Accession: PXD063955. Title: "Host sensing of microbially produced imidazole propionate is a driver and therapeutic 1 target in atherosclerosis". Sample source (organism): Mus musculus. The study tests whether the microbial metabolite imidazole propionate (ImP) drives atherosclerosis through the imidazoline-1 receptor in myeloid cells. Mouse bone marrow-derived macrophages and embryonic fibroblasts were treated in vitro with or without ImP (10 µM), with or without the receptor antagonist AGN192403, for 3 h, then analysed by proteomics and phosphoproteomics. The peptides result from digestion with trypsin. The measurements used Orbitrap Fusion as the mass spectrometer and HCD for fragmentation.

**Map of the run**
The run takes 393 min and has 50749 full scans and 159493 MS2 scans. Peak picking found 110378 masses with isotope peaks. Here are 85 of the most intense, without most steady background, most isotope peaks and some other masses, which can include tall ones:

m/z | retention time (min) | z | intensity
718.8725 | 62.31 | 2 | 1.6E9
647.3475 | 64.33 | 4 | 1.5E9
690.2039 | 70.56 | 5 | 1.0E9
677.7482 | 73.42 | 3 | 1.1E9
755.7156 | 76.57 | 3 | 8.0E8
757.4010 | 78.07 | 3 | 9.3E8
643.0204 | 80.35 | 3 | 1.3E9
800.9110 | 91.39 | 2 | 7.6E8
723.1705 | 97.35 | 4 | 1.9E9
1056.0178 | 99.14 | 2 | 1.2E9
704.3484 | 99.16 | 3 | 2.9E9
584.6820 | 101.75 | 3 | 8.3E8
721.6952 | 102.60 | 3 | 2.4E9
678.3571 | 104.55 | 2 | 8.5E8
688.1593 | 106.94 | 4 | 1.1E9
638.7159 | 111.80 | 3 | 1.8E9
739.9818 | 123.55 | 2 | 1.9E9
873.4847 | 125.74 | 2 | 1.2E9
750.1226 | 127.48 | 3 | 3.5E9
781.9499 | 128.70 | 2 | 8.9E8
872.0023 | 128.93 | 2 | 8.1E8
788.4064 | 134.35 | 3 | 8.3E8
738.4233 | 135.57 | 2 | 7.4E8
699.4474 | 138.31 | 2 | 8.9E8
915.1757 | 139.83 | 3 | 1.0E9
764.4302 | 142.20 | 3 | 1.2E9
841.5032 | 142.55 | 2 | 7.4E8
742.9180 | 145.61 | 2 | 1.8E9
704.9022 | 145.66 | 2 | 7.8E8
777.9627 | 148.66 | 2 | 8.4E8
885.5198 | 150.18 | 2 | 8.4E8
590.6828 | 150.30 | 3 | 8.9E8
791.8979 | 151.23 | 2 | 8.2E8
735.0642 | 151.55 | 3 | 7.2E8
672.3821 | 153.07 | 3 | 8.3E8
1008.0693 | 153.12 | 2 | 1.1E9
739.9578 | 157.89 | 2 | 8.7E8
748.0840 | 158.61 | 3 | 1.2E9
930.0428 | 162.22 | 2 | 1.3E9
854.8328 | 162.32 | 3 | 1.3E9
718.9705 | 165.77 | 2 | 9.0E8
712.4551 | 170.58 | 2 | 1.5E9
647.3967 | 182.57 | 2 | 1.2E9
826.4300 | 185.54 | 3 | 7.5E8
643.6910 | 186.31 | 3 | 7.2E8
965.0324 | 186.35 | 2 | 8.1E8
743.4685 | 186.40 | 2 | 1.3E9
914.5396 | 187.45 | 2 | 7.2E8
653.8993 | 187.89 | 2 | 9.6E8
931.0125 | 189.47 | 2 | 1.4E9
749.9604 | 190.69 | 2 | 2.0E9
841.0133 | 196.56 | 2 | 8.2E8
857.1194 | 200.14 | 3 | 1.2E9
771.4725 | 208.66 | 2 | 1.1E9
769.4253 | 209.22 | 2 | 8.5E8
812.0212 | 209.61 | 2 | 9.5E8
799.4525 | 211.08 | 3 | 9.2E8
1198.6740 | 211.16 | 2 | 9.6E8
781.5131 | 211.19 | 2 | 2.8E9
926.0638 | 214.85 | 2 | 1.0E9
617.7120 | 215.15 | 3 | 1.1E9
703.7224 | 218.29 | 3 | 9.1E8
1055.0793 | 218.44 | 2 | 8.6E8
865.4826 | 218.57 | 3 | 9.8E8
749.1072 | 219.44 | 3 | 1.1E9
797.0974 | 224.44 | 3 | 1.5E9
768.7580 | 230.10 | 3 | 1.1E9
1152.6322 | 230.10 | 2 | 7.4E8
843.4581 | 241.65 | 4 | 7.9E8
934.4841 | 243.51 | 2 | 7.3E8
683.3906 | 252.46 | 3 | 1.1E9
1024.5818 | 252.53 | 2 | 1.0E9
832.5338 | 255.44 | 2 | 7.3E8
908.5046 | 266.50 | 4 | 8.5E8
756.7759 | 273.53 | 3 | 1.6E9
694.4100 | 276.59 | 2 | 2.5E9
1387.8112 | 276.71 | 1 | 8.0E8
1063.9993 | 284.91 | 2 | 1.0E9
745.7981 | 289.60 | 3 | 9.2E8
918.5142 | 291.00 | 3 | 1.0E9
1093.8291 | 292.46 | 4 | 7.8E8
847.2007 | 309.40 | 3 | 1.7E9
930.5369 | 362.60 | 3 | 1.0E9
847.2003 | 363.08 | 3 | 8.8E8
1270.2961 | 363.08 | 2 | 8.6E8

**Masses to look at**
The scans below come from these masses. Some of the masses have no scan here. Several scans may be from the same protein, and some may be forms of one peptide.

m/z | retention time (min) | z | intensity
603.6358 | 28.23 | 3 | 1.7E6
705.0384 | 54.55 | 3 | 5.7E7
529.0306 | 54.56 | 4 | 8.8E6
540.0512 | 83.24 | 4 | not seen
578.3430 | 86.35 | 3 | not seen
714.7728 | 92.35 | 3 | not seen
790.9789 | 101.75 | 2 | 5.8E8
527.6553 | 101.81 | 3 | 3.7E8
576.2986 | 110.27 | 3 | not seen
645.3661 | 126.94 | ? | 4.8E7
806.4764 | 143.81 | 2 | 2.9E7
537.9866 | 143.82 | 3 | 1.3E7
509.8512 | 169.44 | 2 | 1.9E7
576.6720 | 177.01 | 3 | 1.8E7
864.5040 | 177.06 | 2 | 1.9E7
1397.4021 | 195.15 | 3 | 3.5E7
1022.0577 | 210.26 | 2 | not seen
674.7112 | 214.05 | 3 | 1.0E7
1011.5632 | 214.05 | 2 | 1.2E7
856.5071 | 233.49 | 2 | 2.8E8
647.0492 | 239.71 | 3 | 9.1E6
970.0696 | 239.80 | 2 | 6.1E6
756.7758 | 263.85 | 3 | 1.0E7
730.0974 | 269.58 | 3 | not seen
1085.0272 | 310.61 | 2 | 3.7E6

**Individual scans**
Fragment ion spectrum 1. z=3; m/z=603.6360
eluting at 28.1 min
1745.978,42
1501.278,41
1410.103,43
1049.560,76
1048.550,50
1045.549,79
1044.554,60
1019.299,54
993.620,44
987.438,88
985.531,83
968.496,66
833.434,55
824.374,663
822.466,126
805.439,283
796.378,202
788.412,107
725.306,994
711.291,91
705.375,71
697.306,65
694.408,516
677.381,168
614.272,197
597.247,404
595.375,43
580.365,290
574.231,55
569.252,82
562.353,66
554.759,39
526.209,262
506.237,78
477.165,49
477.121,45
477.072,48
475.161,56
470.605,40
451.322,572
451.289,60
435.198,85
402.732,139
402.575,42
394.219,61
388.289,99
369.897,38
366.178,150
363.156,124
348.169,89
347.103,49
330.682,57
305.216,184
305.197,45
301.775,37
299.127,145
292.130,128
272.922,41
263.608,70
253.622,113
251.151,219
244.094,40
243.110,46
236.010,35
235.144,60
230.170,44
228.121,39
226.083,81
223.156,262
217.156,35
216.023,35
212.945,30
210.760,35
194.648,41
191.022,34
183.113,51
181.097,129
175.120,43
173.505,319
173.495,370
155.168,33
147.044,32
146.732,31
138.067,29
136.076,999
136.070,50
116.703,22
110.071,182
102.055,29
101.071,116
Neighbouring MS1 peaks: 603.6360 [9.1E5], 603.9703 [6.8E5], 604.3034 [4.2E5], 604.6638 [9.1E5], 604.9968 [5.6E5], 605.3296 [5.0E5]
Best candidate: HIDC[Carbamidomethyl]AQVYQNEK[TMTpro] (0.99)
From: Aldo-keto reductase family 1 member B1 (Akr1b1, P45376)
What each peak is:
  451.322 y1+ +K[TMTpro]
  580.365 y2+ +E
  694.408 y3+ +N
  822.466 y4+ +Q
  985.531 y5+ +Y
  251.151 b2+ +HI
  366.178 b3+ +D
  526.209 b4+ +C[Carbamidomethyl]
  263.608 b4++
  597.247 b5+ +A
  299.127 b5++
  725.306 b6+ +Q
  363.156 b6++
  824.374 b7+ +V
  987.438 b8+ +Y
  562.353 y2-H2O+
  677.381 y3-NH3+
  805.439 y4-NH3+
  402.732 y4-H2O++
  968.496 y5-NH3+
  348.169 b3-H2O+
  223.156 a2+
  569.252 a5+
  697.306 a6+
  796.378 a7+
  226.083 int(NE-H2O)
  243.110 int(QN)
  244.094 int(NE)
  292.130 int(YQ)
  347.103 int(DC[Carbamidomethyl]A)
  475.161 int(DC[Carbamidomethyl]AQ)
  101.071 immonium Q
  102.055 immonium E
  110.071 immonium H
  136.076 immonium Y
  305.216 intact tag

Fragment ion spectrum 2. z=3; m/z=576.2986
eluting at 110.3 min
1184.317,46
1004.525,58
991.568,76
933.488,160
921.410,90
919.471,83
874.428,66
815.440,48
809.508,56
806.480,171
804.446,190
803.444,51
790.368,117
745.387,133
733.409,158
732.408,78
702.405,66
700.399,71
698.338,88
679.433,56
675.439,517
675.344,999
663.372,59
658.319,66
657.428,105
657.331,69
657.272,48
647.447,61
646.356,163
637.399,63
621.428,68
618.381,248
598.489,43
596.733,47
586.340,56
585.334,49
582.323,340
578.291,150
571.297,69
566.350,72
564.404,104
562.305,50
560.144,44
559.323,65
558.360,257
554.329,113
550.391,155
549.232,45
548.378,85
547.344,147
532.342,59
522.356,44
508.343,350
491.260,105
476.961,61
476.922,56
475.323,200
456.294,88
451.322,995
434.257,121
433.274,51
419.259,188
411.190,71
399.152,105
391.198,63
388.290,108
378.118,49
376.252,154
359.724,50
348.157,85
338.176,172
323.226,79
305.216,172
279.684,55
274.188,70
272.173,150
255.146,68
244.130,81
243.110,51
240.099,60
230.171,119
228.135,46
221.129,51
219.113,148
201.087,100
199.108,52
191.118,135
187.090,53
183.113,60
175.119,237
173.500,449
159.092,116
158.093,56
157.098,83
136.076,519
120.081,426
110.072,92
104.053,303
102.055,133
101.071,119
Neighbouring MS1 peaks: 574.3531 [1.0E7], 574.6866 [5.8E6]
Best candidate: [TMTpro]-AVTVMMDPSSTQR (0.99)
From: Exportin-5 (Xpo5, Q924C1)
What each peak is:
  175.119 y1+ +R
  491.260 y4+ +STQ
  578.291 y5+ +S
  675.344 y6+ +P
  338.176 y6++
  790.368 y7+ +D
  921.410 y8+ +M
  376.252 b1+ +[TMTpro]-A
  475.323 b2+ +V
  675.439 b4+ +TV
  806.480 b5+ +M
  158.093 y1-NH3+
  657.331 y6-H2O+
  658.319 y6-NH3+
  558.360 b3-H2O+
  657.428 b4-H2O+
  548.378 a3+
  647.447 a4+
  378.118 int(MMD)
  101.071 immonium Q
  104.053 immonium M
  305.216 intact tag

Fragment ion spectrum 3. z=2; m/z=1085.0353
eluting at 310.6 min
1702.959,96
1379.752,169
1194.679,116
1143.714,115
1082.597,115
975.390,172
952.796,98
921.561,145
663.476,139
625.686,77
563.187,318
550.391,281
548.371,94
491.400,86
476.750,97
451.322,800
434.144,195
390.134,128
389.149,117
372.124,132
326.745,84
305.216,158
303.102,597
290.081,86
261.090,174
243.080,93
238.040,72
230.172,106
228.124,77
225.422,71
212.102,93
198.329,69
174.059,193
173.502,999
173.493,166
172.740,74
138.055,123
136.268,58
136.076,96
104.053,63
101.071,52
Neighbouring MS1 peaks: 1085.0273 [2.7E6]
Best candidate: [Acetyl]-MEMEQVNALC[Carbamidomethyl]EELVK[TMTpro] (0.99)
From: Exportin-5 (Xpo5, Q924C1)
What each peak is:
  451.322 y1+ +K[TMTpro]
  550.391 y2+ +V
  663.476 y3+ +L
  921.561 y5+ +EE
  1194.679 y7+ +LC[Carbamidomethyl]
  1379.752 y9+ +NA
  174.059 b1+ +[Acetyl]-M
  303.102 b2+ +E
  434.144 b3+ +M
  563.187 b4+ +E
  975.390 b8+
  243.080 int(EM-H2O)
  261.090 int(EM)
  290.081 int(C[Carbamidomethyl]E)
  372.124 int(EME-H2O)
  389.149 int(MEQ)
  390.134 int(EME)
  101.071 immonium Q
  104.053 immonium M
  305.216 intact tag

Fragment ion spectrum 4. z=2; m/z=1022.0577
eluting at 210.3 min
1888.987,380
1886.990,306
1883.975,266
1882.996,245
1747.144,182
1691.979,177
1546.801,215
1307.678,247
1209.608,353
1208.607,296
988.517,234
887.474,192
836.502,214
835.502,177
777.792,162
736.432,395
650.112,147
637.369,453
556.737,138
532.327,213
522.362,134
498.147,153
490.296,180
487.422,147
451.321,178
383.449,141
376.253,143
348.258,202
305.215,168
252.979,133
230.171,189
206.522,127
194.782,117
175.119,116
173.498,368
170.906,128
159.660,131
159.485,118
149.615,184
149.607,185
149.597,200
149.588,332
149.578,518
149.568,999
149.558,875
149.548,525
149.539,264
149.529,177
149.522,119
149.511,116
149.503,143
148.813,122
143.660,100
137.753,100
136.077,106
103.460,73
Best candidate: [TMTpro]-AGGFVVGYTPSGNPIFR (0.99)
From: Exportin-5 (Xpo5, Q924C1)
What each peak is:
  175.119 y1+ +R
  532.327 y4+ +PIF
  887.474 y8+
  988.517 y9+ +T
  1208.607 y11+ +GY
  1307.678 y12+ +V
  376.253 b1+ +[TMTpro]-A
  490.296 b3+ +GG
  637.369 b4+ +F
  736.432 b5+ +V
  835.502 b6+ +V
  348.258 a1+
  136.077 immonium Y
  305.215 intact tag
  1209.608 y11+ isotope

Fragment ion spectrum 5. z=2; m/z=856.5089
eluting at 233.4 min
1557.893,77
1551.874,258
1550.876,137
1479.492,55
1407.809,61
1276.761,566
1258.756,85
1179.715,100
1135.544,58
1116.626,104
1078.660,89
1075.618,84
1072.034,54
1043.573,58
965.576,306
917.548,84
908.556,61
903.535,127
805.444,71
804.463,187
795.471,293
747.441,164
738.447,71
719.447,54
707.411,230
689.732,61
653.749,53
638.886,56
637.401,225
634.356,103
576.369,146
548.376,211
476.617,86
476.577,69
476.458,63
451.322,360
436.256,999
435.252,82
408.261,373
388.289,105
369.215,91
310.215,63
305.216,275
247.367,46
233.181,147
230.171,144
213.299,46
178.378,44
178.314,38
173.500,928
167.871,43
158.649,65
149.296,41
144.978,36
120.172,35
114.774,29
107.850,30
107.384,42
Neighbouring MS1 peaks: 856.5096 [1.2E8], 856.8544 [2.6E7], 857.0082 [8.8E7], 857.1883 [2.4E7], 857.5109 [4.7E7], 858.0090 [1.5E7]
Best candidate: [TMTpro]-MPTLGLGTWK[TMTpro] (0.99)
From: Aldo-keto reductase family 1 member B1 (Akr1b1, P45376)
What each peak is:
  451.322 y1+ +K[TMTpro]
  637.401 y2+ +W
  738.447 y3+ +T
  795.471 y4+ +G
  908.556 y5+ +L
  965.576 y6+ +G
  1078.660 y7+ +L
  1179.715 y8+ +T
  1276.761 y9+ +P
  638.886 y9++
  436.256 b1+ +[TMTpro]-M
  634.356 b3+ +PT
  747.441 b4+ +L
  804.463 b5+ +G
  917.548 b6+ +L
  1075.618 b8+ +GT
  1258.756 y9-H2O+
  408.261 a1+
  719.447 a4+
  369.215 int(PTLG)
  305.216 intact tag

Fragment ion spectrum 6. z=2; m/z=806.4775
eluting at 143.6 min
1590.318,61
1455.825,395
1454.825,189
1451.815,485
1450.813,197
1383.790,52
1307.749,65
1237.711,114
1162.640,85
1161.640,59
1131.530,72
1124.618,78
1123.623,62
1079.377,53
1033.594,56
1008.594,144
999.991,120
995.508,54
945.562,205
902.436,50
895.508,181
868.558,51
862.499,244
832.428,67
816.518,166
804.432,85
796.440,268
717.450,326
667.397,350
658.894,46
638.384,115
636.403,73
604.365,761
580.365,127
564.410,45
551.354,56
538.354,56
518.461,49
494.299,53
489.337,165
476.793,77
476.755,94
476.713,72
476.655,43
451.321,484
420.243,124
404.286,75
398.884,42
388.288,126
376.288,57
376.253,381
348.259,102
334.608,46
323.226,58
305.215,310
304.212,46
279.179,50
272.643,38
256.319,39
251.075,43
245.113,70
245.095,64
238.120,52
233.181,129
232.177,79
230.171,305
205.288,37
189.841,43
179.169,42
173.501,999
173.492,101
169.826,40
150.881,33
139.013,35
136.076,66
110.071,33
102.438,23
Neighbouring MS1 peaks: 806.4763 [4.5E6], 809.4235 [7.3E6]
Best candidate: [TMTpro]-ALDIVESEK[TMTpro] (0.99)
From: Exportin-5 (Xpo5, Q924C1)
What each peak is:
  451.321 y1+ +K[TMTpro]
  580.365 y2+ +E
  667.397 y3+ +S
  796.440 y4+ +E
  895.508 y5+ +V
  1008.594 y6+ +I
  1123.623 y7+ +D
  376.253 b1+ +[TMTpro]-A
  489.337 b2+ +L
  604.365 b3+ +D
  717.450 b4+ +I
  816.518 b5+ +V
  945.562 b6+ +E
  1161.640 b8+ +SE
  348.259 a1+
  305.215 intact tag
  1124.618 y7+ isotope
  1162.640 b8+ isotope

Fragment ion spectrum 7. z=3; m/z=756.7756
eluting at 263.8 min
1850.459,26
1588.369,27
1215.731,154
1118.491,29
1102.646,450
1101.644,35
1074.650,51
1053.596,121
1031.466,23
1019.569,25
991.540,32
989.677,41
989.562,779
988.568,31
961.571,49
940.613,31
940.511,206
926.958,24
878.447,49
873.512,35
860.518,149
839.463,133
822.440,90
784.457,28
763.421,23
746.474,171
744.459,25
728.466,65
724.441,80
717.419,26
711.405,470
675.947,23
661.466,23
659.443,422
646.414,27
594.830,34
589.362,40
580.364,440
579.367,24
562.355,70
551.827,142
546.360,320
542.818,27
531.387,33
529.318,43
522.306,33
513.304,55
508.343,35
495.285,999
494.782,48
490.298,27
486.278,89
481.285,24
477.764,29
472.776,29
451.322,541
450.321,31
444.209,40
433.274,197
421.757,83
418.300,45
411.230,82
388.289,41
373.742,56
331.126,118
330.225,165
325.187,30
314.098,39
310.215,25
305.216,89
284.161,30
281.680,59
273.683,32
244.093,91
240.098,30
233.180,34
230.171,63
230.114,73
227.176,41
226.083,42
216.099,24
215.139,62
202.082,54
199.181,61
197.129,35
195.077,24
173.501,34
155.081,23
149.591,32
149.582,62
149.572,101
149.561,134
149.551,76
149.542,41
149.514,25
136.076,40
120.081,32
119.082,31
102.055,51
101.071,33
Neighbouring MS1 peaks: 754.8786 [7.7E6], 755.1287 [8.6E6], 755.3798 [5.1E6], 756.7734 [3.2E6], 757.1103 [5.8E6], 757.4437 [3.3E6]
Best candidate: [TMTpro]-QLLSNELLLTQMEK[TMTpro] (0.99)
From: Exportin-5 (Xpo5, Q924C1)
What each peak is:
  451.322 y1+ +K[TMTpro]
  580.364 y2+ +E
  711.405 y3+ +M
  839.463 y4+ +Q
  940.511 y5+ +T
  1053.596 y6+ +L
  433.274 b1+ +[TMTpro]-Q
  546.360 b2+ +L
  659.443 b3+ +L
  746.474 b4+ +S
  860.518 b5+ +N
  989.562 b6+ +E
  1102.646 b7+ +L
  1215.731 b8+ +L
  562.355 y2-H2O+
  281.680 y2-H2O++
  822.440 y4-NH3+
  411.230 y4-H2O++
  728.466 b4-H2O+
  961.571 a6+
  1074.650 a7+
  197.129 int(LT-H2O)
  199.181 int(LL-CO)
  202.082 int(SN)
  215.139 int(LT)
  216.099 int(NE-CO)
  226.083 int(NE-H2O)
  227.176 int(LL)
  230.114 int(TQ)
  244.093 int(NE)
  331.126 int(SNE)
  444.209 int(LSNE)
  101.071 immonium Q
  102.055 immonium E
  305.216 intact tag

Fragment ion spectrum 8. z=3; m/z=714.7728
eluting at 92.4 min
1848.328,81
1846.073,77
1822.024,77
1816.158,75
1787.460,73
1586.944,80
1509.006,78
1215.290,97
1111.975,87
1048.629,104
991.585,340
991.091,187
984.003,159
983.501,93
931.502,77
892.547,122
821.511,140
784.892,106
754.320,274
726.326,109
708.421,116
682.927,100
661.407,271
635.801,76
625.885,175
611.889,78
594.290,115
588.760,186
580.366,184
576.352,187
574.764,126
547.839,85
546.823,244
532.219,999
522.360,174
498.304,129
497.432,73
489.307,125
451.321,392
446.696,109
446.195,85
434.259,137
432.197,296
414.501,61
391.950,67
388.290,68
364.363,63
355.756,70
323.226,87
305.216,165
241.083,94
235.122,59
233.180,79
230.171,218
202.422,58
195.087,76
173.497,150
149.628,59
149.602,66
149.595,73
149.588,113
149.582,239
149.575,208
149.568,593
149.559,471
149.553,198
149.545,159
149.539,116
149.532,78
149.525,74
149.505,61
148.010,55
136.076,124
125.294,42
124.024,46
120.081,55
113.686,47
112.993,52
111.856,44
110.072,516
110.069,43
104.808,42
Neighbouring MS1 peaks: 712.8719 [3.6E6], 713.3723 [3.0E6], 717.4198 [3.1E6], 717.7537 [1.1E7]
Best candidate: [TMTpro]-EK[TMTpro]EVGVALQEK[TMTpro] (0.99)
From: Aldo-keto reductase family 1 member B1 (Akr1b1, P45376)
What each peak is:
  451.321 y1+ +K[TMTpro]
  580.366 y2+ +E
  708.421 y3+ +Q
  821.511 y4+ +L
  892.547 y5+ +A
  1048.629 y7+ +GV
  434.259 b1+ +[TMTpro]-E
  498.304 b3++ +K[TMTpro]E
  547.839 b4++ +V
  576.352 b5++ +G
  625.885 b6++ +V
  661.407 b7++ +A
  489.307 b3-H2O++
  305.216 intact tag

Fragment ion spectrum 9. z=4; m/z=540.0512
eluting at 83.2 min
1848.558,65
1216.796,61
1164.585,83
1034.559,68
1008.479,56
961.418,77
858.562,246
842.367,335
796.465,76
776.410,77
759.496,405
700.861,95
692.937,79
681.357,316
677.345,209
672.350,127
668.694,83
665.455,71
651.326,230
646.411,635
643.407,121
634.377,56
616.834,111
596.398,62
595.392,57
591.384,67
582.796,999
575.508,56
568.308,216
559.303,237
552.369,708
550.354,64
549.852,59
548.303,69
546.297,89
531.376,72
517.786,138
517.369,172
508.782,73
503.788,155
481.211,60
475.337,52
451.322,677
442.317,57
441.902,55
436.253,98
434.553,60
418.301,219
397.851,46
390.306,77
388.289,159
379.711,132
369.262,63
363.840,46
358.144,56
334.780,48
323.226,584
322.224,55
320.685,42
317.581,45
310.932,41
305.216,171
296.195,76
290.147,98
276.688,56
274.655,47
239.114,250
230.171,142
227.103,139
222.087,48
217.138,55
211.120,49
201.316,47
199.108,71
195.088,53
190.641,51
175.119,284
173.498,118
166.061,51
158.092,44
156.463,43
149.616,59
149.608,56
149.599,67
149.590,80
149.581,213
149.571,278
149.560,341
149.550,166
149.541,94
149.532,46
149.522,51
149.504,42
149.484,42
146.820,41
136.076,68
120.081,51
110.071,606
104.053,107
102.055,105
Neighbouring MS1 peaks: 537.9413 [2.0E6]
Best candidate: [TMTpro]-THNTLYTPEMLTK[TMTpro] (0.99)
From: Exportin-5 (Xpo5, Q924C1)
What each peak is:
  451.322 y1+ +K[TMTpro]
  552.369 y2+ +T
  276.688 y2++
  665.455 y3+ +L
  379.711 b4++
  436.253 b5++ +L
  1034.559 b6+ +Y
  517.786 b6++
  568.308 b7++ +T
  616.834 b8++ +P
  681.357 b9++ +E
  508.782 b6-H2O++
  559.303 b7-H2O++
  672.350 b9-H2O++
  358.144 int(PEM)
  102.055 immonium E
  104.053 immonium M
  110.071 immonium H
  136.076 immonium Y
  305.216 intact tag

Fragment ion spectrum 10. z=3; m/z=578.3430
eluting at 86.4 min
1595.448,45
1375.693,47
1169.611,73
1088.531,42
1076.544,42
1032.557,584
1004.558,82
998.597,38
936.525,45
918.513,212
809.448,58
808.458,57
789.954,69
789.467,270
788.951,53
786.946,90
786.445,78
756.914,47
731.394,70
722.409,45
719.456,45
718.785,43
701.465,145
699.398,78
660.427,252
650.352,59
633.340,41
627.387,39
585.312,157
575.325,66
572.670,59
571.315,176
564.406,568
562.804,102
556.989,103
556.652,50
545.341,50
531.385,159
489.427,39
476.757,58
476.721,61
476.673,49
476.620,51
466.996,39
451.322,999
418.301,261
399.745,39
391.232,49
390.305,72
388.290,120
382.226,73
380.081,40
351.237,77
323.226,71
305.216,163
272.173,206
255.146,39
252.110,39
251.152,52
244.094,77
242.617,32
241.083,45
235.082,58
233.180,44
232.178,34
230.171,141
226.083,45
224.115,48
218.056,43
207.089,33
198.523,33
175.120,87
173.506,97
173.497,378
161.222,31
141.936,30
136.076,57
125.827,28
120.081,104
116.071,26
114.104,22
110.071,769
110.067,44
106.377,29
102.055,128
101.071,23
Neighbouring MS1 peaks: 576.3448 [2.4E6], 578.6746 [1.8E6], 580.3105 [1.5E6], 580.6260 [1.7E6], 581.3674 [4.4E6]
Best candidate: [TMTpro]-ILEEENHIK[TMTpro] (0.99)
From: Exportin-5 (Xpo5, Q924C1)
What each peak is:
  451.322 y1+ +K[TMTpro]
  564.406 y2+ +I
  701.465 y3+ +H
  351.237 y3++
  418.301 b1+ +[TMTpro]-I
  531.385 b2+ +L
  660.427 b3+ +E
  789.467 b4+ +E
  918.513 b5+ +E
  1032.557 b6+ +N
  1169.611 b7+ +H
  585.312 b7++
  399.745 y4-NH3++
  633.340 b8-NH3++
  390.305 a1+
  1004.558 a6+
  572.670 parent-NH3+++
  224.115 int(NH-CO)
  226.083 int(EN-H2O)
  244.094 int(EN)
  251.152 int(HI)
  252.110 int(NH)
  102.055 immonium E
  110.071 immonium H
  305.216 intact tag

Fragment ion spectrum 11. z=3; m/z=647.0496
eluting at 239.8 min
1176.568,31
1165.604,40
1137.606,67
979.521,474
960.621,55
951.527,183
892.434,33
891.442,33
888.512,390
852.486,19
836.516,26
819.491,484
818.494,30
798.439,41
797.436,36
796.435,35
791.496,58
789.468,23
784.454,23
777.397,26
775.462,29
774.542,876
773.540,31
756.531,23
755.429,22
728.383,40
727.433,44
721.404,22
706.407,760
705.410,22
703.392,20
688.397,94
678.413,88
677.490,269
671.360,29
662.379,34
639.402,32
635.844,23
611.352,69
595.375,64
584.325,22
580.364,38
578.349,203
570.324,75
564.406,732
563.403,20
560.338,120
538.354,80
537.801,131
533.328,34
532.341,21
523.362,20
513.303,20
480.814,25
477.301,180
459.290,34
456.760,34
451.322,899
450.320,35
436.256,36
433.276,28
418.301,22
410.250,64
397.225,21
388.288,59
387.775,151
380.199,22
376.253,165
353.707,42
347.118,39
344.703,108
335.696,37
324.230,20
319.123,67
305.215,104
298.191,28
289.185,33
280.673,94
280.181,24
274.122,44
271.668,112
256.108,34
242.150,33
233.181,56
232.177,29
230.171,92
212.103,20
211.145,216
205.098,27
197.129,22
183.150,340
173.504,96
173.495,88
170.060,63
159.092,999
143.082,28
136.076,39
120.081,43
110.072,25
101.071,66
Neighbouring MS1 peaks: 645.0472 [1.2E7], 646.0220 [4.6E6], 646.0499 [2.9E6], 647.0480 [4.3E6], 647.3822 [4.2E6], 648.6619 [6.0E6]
Best candidate: [TMTpro]-ATTQLC[Carbamidomethyl]WPLLK[TMTpro] (0.99)
From: Exportin-5 (Xpo5, Q924C1)
What each peak is:
  451.322 y1+ +K[TMTpro]
  564.406 y2+ +L
  677.490 y3+ +L
  774.542 y4+ +P
  387.775 y4++
  960.621 y5+ +W
  480.814 y5++
  376.253 b1+ +[TMTpro]-A
  477.301 b2+ +T
  578.349 b3+ +T
  706.407 b4+ +Q
  819.491 b5+ +L
  979.521 b6+ +C[Carbamidomethyl]
  1165.604 b7+ +W
  756.531 y4-H2O+
  459.290 b2-H2O+
  560.338 b3-H2O+
  688.397 b4-H2O+
  678.413 a4+
  791.496 a5+
  951.527 a6+
  1137.606 a7+
  183.150 int(PL-CO)
  211.145 int(PL)
  242.150 int(QL)
  274.122 int(LC[Carbamidomethyl])
  319.123 int(C[Carbamidomethyl]W-CO)
  324.230 int(PLL)
  347.118 int(C[Carbamidomethyl]W)
  397.225 int(WPL)
  101.071 immonium Q
  159.092 immonium W
  305.215 intact tag

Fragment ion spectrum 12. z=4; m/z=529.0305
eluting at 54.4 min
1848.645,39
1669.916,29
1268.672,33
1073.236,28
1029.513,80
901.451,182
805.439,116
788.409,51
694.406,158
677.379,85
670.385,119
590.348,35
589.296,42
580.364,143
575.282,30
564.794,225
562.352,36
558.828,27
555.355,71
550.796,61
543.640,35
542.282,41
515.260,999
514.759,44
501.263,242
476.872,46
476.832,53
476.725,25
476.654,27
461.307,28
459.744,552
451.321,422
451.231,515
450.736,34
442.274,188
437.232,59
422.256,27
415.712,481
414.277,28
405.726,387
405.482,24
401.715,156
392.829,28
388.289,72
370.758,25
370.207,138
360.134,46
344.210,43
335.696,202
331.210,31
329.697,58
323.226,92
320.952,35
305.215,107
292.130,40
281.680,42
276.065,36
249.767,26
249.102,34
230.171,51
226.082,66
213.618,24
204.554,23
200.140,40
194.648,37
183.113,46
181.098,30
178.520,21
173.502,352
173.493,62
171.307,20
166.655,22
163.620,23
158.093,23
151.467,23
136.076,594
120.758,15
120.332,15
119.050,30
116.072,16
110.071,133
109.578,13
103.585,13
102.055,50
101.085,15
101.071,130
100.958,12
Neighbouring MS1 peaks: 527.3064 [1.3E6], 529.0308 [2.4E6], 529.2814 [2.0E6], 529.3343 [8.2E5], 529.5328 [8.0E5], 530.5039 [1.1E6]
Relative to scan 1, the neutral mass is about 304.21 Da heavier. The peaks in common include that scan's y1+, y2+ and y3+. Shifted by that mass, divided by the ion's charge: scan 1's b2+ to 555.355, b3+ to 670.385, b4++ to 415.712, b5+ to 901.451, b5++ to 451.231.
Best candidate: [TMTpro]-HIDC[Carbamidomethyl]AQVYQNEK[TMTpro] (0.99)
From: Aldo-keto reductase family 1 member B1 (Akr1b1, P45376)
What each peak is:
  451.321 y1+ +K[TMTpro]
  580.364 y2+ +E
  694.406 y3+ +N
  442.274 b1+ +[TMTpro]-H
  555.355 b2+ +I
  670.385 b3+ +D
  335.696 b3++
  415.712 b4++ +C[Carbamidomethyl]
  901.451 b5+ +A
  451.231 b5++
  1029.513 b6+ +Q
  515.260 b6++
  564.794 b7++ +V
  562.352 y2-H2O+
  281.680 y2-H2O++
  677.379 y3-NH3+
  805.439 y4-NH3+
  414.277 a1+
  276.065 int(DC[Carbamidomethyl])
  292.130 int(YQ)
  360.134 int(C[Carbamidomethyl]AQ)
  101.071 immonium Q
  102.055 immonium E
  110.071 immonium H
  136.076 immonium Y
  305.215 intact tag

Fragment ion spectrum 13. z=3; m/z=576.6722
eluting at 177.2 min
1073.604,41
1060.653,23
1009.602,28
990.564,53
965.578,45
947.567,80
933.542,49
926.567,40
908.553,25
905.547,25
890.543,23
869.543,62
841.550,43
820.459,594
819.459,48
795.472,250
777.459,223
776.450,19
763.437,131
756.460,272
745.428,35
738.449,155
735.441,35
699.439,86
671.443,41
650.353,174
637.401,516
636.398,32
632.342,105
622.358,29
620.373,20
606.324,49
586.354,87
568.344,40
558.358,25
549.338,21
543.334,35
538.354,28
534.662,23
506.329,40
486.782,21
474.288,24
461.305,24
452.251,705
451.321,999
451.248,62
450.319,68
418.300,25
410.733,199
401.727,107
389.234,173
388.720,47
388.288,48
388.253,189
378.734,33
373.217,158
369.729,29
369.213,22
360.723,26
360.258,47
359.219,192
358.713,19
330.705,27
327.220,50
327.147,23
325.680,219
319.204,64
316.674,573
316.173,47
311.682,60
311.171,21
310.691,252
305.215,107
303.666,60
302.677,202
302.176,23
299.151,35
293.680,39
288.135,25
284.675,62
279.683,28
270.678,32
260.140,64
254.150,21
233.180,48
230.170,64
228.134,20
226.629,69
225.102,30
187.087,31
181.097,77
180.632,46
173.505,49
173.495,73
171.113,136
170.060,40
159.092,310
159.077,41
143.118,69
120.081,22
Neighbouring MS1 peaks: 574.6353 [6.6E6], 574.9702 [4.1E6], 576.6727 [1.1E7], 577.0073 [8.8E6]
Relative to scan 5, this peptide measures about 15.99 Da heavier. The peaks in common include that scan's y1+, y2+, y3+, y4+, y5+ and y6+. Moved by the same mass: that scan's b1+ to 452.251, b3+ to 650.353, b4+ to 763.437, b5+ to 820.459, b6+ to 933.542.
Best candidate: [TMTpro]-M[Oxidation]PTLGLGTWK[TMTpro] (0.99)
From: Aldo-keto reductase family 1 member B1 (Akr1b1, P45376)
What each peak is:
  451.321 y1+ +K[TMTpro]
  637.401 y2+ +W
  319.204 y2++
  738.449 y3+ +T
  369.729 y3++
  795.472 y4+ +G
  908.553 y5+ +L
  965.578 y6+ +G
  452.251 b1+ +[TMTpro]-M[Oxidation]
  650.353 b3+ +PT
  763.437 b4+ +L
  820.459 b5+ +G
  933.542 b6+ +L
  990.564 b7+ +G
  620.373 y2-NH3+
  310.691 y2-NH3++
  360.723 y3-H2O++
  777.459 y4-H2O+
  389.234 y4-H2O++
  890.543 y5-H2O+
  947.567 y6-H2O+
  474.288 y6-H2O++
  1060.653 y7-H2O+
  586.354 b3-CH4SO+
  632.342 b3-H2O+
  699.439 b4-CH4SO+
  745.428 b4-H2O+
  756.460 b5-CH4SO+
  869.543 b6-CH4SO+
  926.567 b7-CH4SO+
  1073.604 b8-H2O+
  622.358 a3+
  735.441 a4+
  905.547 a6+
  143.118 int(LG-CO)
  159.077 int(GT)
  171.113 int(LG)
  228.134 int(GLG)
  260.140 int(TW-CO)
  288.135 int(TW)
  369.213 int(PTLG)
  159.092 immonium W
  305.215 intact tag

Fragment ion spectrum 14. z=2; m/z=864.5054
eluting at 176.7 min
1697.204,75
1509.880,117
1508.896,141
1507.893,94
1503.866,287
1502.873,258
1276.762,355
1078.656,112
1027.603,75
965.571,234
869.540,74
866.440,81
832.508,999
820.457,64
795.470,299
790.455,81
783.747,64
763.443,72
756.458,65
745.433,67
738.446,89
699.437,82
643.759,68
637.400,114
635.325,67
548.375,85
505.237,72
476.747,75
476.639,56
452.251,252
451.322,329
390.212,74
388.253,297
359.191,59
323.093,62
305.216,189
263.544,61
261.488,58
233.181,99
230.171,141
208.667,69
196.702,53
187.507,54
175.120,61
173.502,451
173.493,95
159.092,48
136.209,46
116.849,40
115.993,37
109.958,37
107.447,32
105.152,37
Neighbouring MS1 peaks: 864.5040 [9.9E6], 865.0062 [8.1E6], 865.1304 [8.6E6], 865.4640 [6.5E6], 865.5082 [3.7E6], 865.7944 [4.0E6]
Same neutral mass as scan 13, in a different charge state and at about the same time. Recurring here: scan 13's b1+, b4+, b5+, y1+, y2+, y3+, y4+ and y6+.
Best candidate: [TMTpro]-M[Oxidation]PTLGLGTWK[TMTpro] (0.99)
From: Aldo-keto reductase family 1 member B1 (Akr1b1, P45376)
What each peak is:
  451.322 y1+ +K[TMTpro]
  637.400 y2+ +W
  738.446 y3+ +T
  795.470 y4+ +G
  965.571 y6+ +GL
  1078.656 y7+ +L
  1276.762 y9+ +PT
  452.251 b1+ +[TMTpro]-M[Oxidation]
  763.443 b4+ +PTL
  820.457 b5+ +G
  699.437 b4-CH4SO+
  745.433 b4-H2O+
  756.458 b5-CH4SO+
  869.540 b6-CH4SO+
  832.508 parent-CH4SO++
  159.092 immonium W
  305.216 intact tag

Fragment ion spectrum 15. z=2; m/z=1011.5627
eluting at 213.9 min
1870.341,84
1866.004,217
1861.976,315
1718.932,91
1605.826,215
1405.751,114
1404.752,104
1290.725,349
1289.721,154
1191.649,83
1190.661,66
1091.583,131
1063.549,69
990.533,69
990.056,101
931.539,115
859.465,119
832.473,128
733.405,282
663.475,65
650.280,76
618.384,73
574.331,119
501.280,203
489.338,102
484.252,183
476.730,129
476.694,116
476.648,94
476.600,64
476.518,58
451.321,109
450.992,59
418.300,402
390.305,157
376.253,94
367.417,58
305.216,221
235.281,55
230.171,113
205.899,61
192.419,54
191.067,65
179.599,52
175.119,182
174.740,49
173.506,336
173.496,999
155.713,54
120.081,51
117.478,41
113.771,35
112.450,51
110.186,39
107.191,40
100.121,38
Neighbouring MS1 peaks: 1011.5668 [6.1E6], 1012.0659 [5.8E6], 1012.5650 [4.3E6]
Best candidate: [TMTpro]-LAEDVVTFQTLPTQR (0.99)
From: Exportin-5 (Xpo5, Q924C1)
What each peak is:
  175.119 y1+ +R
  501.280 y4+ +PTQ
  990.533 y8+
  1091.583 y9+ +T
  1190.661 y10+ +V
  1289.721 y11+ +V
  1404.752 y12+ +D
  418.300 b1+ +[TMTpro]-L
  489.338 b2+ +A
  618.384 b3+ +E
  733.405 b4+ +D
  832.473 b5+ +V
  931.539 b6+ +V
  484.252 y4-NH3+
  390.305 a1+
  120.081 immonium F
  305.216 intact tag
  1405.751 y12+ isotope

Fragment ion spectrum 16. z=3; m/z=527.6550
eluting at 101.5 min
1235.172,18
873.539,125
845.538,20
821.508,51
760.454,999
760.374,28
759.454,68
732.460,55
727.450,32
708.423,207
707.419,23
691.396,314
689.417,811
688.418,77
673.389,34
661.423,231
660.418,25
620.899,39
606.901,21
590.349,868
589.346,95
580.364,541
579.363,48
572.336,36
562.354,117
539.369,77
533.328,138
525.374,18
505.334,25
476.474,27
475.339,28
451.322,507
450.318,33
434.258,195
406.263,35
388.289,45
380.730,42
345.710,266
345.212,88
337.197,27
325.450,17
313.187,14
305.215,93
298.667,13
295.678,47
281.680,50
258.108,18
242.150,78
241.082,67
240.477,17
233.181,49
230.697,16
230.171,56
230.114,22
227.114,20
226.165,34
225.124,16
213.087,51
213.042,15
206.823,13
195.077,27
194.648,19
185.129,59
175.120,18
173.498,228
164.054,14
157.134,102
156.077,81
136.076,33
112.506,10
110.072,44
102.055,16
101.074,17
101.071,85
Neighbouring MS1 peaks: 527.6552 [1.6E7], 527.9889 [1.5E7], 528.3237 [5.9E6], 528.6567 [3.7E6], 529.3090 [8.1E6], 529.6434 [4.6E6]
Relative to scan 8, the neutral mass is about 561.35 Da lighter. The peaks in common include scan 8's b1+, y1+, y2+, y3+ and y4+.
Best candidate: [TMTpro]-EVGVALQEK[TMTpro] (0.99)
From: Aldo-keto reductase family 1 member B1 (Akr1b1, P45376)
What each peak is:
  451.322 y1+ +K[TMTpro]
  226.165 y1++
  580.364 y2+ +E
  708.423 y3+ +Q
  821.508 y4+ +L
  434.258 b1+ +[TMTpro]-E
  533.328 b2+ +V
  590.349 b3+ +G
  689.417 b4+ +V
  760.454 b5+ +A
  873.539 b6+ +L
  281.680 y2-H2O++
  691.396 y3-NH3+
  345.710 y3-H2O++
  572.336 b3-H2O+
  406.263 a1+
  505.334 a2+
  562.354 a3+
  661.423 a4+
  732.460 a5+
  845.538 a6+
  157.134 int(AL-CO)
  185.129 int(AL)
  230.114 int(QE-CO)
  242.150 int(LQ)
  258.108 int(QE)
  313.187 int(ALQ)
  101.071 immonium Q
  102.055 immonium E
  305.215 intact tag

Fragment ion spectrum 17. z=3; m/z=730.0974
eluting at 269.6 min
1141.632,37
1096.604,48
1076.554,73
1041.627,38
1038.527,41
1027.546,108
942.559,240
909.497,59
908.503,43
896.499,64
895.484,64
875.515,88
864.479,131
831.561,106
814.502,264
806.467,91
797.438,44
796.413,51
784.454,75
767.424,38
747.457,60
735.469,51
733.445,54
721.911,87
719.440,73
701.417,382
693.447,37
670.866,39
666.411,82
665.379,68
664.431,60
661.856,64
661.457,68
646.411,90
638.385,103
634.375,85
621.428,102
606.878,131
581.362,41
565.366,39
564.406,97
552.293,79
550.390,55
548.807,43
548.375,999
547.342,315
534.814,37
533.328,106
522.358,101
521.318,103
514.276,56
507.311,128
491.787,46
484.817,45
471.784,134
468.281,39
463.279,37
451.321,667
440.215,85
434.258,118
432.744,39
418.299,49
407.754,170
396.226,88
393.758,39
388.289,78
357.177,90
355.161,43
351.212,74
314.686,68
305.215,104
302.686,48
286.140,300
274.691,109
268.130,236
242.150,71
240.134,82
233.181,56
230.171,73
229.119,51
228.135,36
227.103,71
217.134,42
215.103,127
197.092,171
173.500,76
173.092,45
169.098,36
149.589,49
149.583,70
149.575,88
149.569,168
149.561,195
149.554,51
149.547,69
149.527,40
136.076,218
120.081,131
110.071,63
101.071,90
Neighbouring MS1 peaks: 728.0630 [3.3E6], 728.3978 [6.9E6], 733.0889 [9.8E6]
Best candidate: [TMTpro]-ELPGLQVLDLSGNPK[TMTpro] (0.99)
From: Tsukushi (Tsku, Q8CBR6)
What each peak is:
  451.321 y1+ +K[TMTpro]
  548.375 y2+ +P
  274.691 y2++
  719.440 y4+ +GN
  806.467 y5+ +S
  434.258 b1+ +[TMTpro]-E
  547.342 b2+ +L
  701.417 b4+ +PG
  814.502 b5+ +L
  942.559 b6+ +Q
  1041.627 b7+ +V
  396.226 int(PGLQ)
  101.071 immonium Q
  305.215 intact tag

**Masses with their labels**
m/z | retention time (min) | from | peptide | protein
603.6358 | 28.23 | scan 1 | HIDC[Carbamidomethyl]AQVYQNEK[TMTpro] | Akr1b1
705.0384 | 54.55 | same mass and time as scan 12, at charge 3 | [TMTpro]-HIDC[Carbamidomethyl]AQVYQNEK[TMTpro] | Akr1b1
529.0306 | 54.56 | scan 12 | [TMTpro]-HIDC[Carbamidomethyl]AQVYQNEK[TMTpro] | Akr1b1
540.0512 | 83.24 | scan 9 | [TMTpro]-THNTLYTPEMLTK[TMTpro] | Xpo5
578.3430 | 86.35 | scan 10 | [TMTpro]-ILEEENHIK[TMTpro] | Xpo5
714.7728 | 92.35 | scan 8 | [TMTpro]-EK[TMTpro]EVGVALQEK[TMTpro] | Akr1b1
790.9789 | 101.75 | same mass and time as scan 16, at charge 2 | [TMTpro]-EVGVALQEK[TMTpro] | Akr1b1
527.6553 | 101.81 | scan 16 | [TMTpro]-EVGVALQEK[TMTpro] | Akr1b1
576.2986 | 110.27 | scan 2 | [TMTpro]-AVTVMMDPSSTQR | Xpo5
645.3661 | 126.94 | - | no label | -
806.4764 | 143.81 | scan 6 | [TMTpro]-ALDIVESEK[TMTpro] | Xpo5
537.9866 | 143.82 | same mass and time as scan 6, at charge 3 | [TMTpro]-ALDIVESEK[TMTpro] | Xpo5
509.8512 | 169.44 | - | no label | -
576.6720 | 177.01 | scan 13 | [TMTpro]-M[Oxidation]PTLGLGTWK[TMTpro] | Akr1b1
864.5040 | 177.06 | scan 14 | [TMTpro]-M[Oxidation]PTLGLGTWK[TMTpro] | Akr1b1
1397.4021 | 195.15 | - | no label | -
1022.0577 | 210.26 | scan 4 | [TMTpro]-AGGFVVGYTPSGNPIFR | Xpo5
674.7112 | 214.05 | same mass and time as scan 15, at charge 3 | [TMTpro]-LAEDVVTFQTLPTQR | Xpo5
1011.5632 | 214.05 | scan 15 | [TMTpro]-LAEDVVTFQTLPTQR | Xpo5
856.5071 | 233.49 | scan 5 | [TMTpro]-MPTLGLGTWK[TMTpro] | Akr1b1
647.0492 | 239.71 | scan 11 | [TMTpro]-ATTQLC[Carbamidomethyl]WPLLK[TMTpro] | Xpo5
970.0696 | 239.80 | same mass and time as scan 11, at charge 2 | [TMTpro]-ATTQLC[Carbamidomethyl]WPLLK[TMTpro] | Xpo5
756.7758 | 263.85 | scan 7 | [TMTpro]-QLLSNELLLTQMEK[TMTpro] | Xpo5
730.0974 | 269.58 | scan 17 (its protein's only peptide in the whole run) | [TMTpro]-ELPGLQVLDLSGNPK[TMTpro] | Tsku (rests on one peptide)
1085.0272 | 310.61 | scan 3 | [Acetyl]-MEMEQVNALC[Carbamidomethyl]EELVK[TMTpro] | Xpo5

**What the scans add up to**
- Scans 1, 5, 8, 12, 13, 14 and 16: 4 peptides of Aldo-keto reductase family 1 member B1 (Akr1b1, P45376). These scans cover residues 13-22 and 42-62 of its 316 residues.
- Scans 2, 3, 4, 6, 7, 9, 10, 11 and 15: 9 peptides of Exportin-5 (Xpo5, Q924C1). These scans cover residues 1-28, 105-113, 160-174, 632-645, 746-762, 782-794, 802-810 and 1047-1057 of its 1204 residues.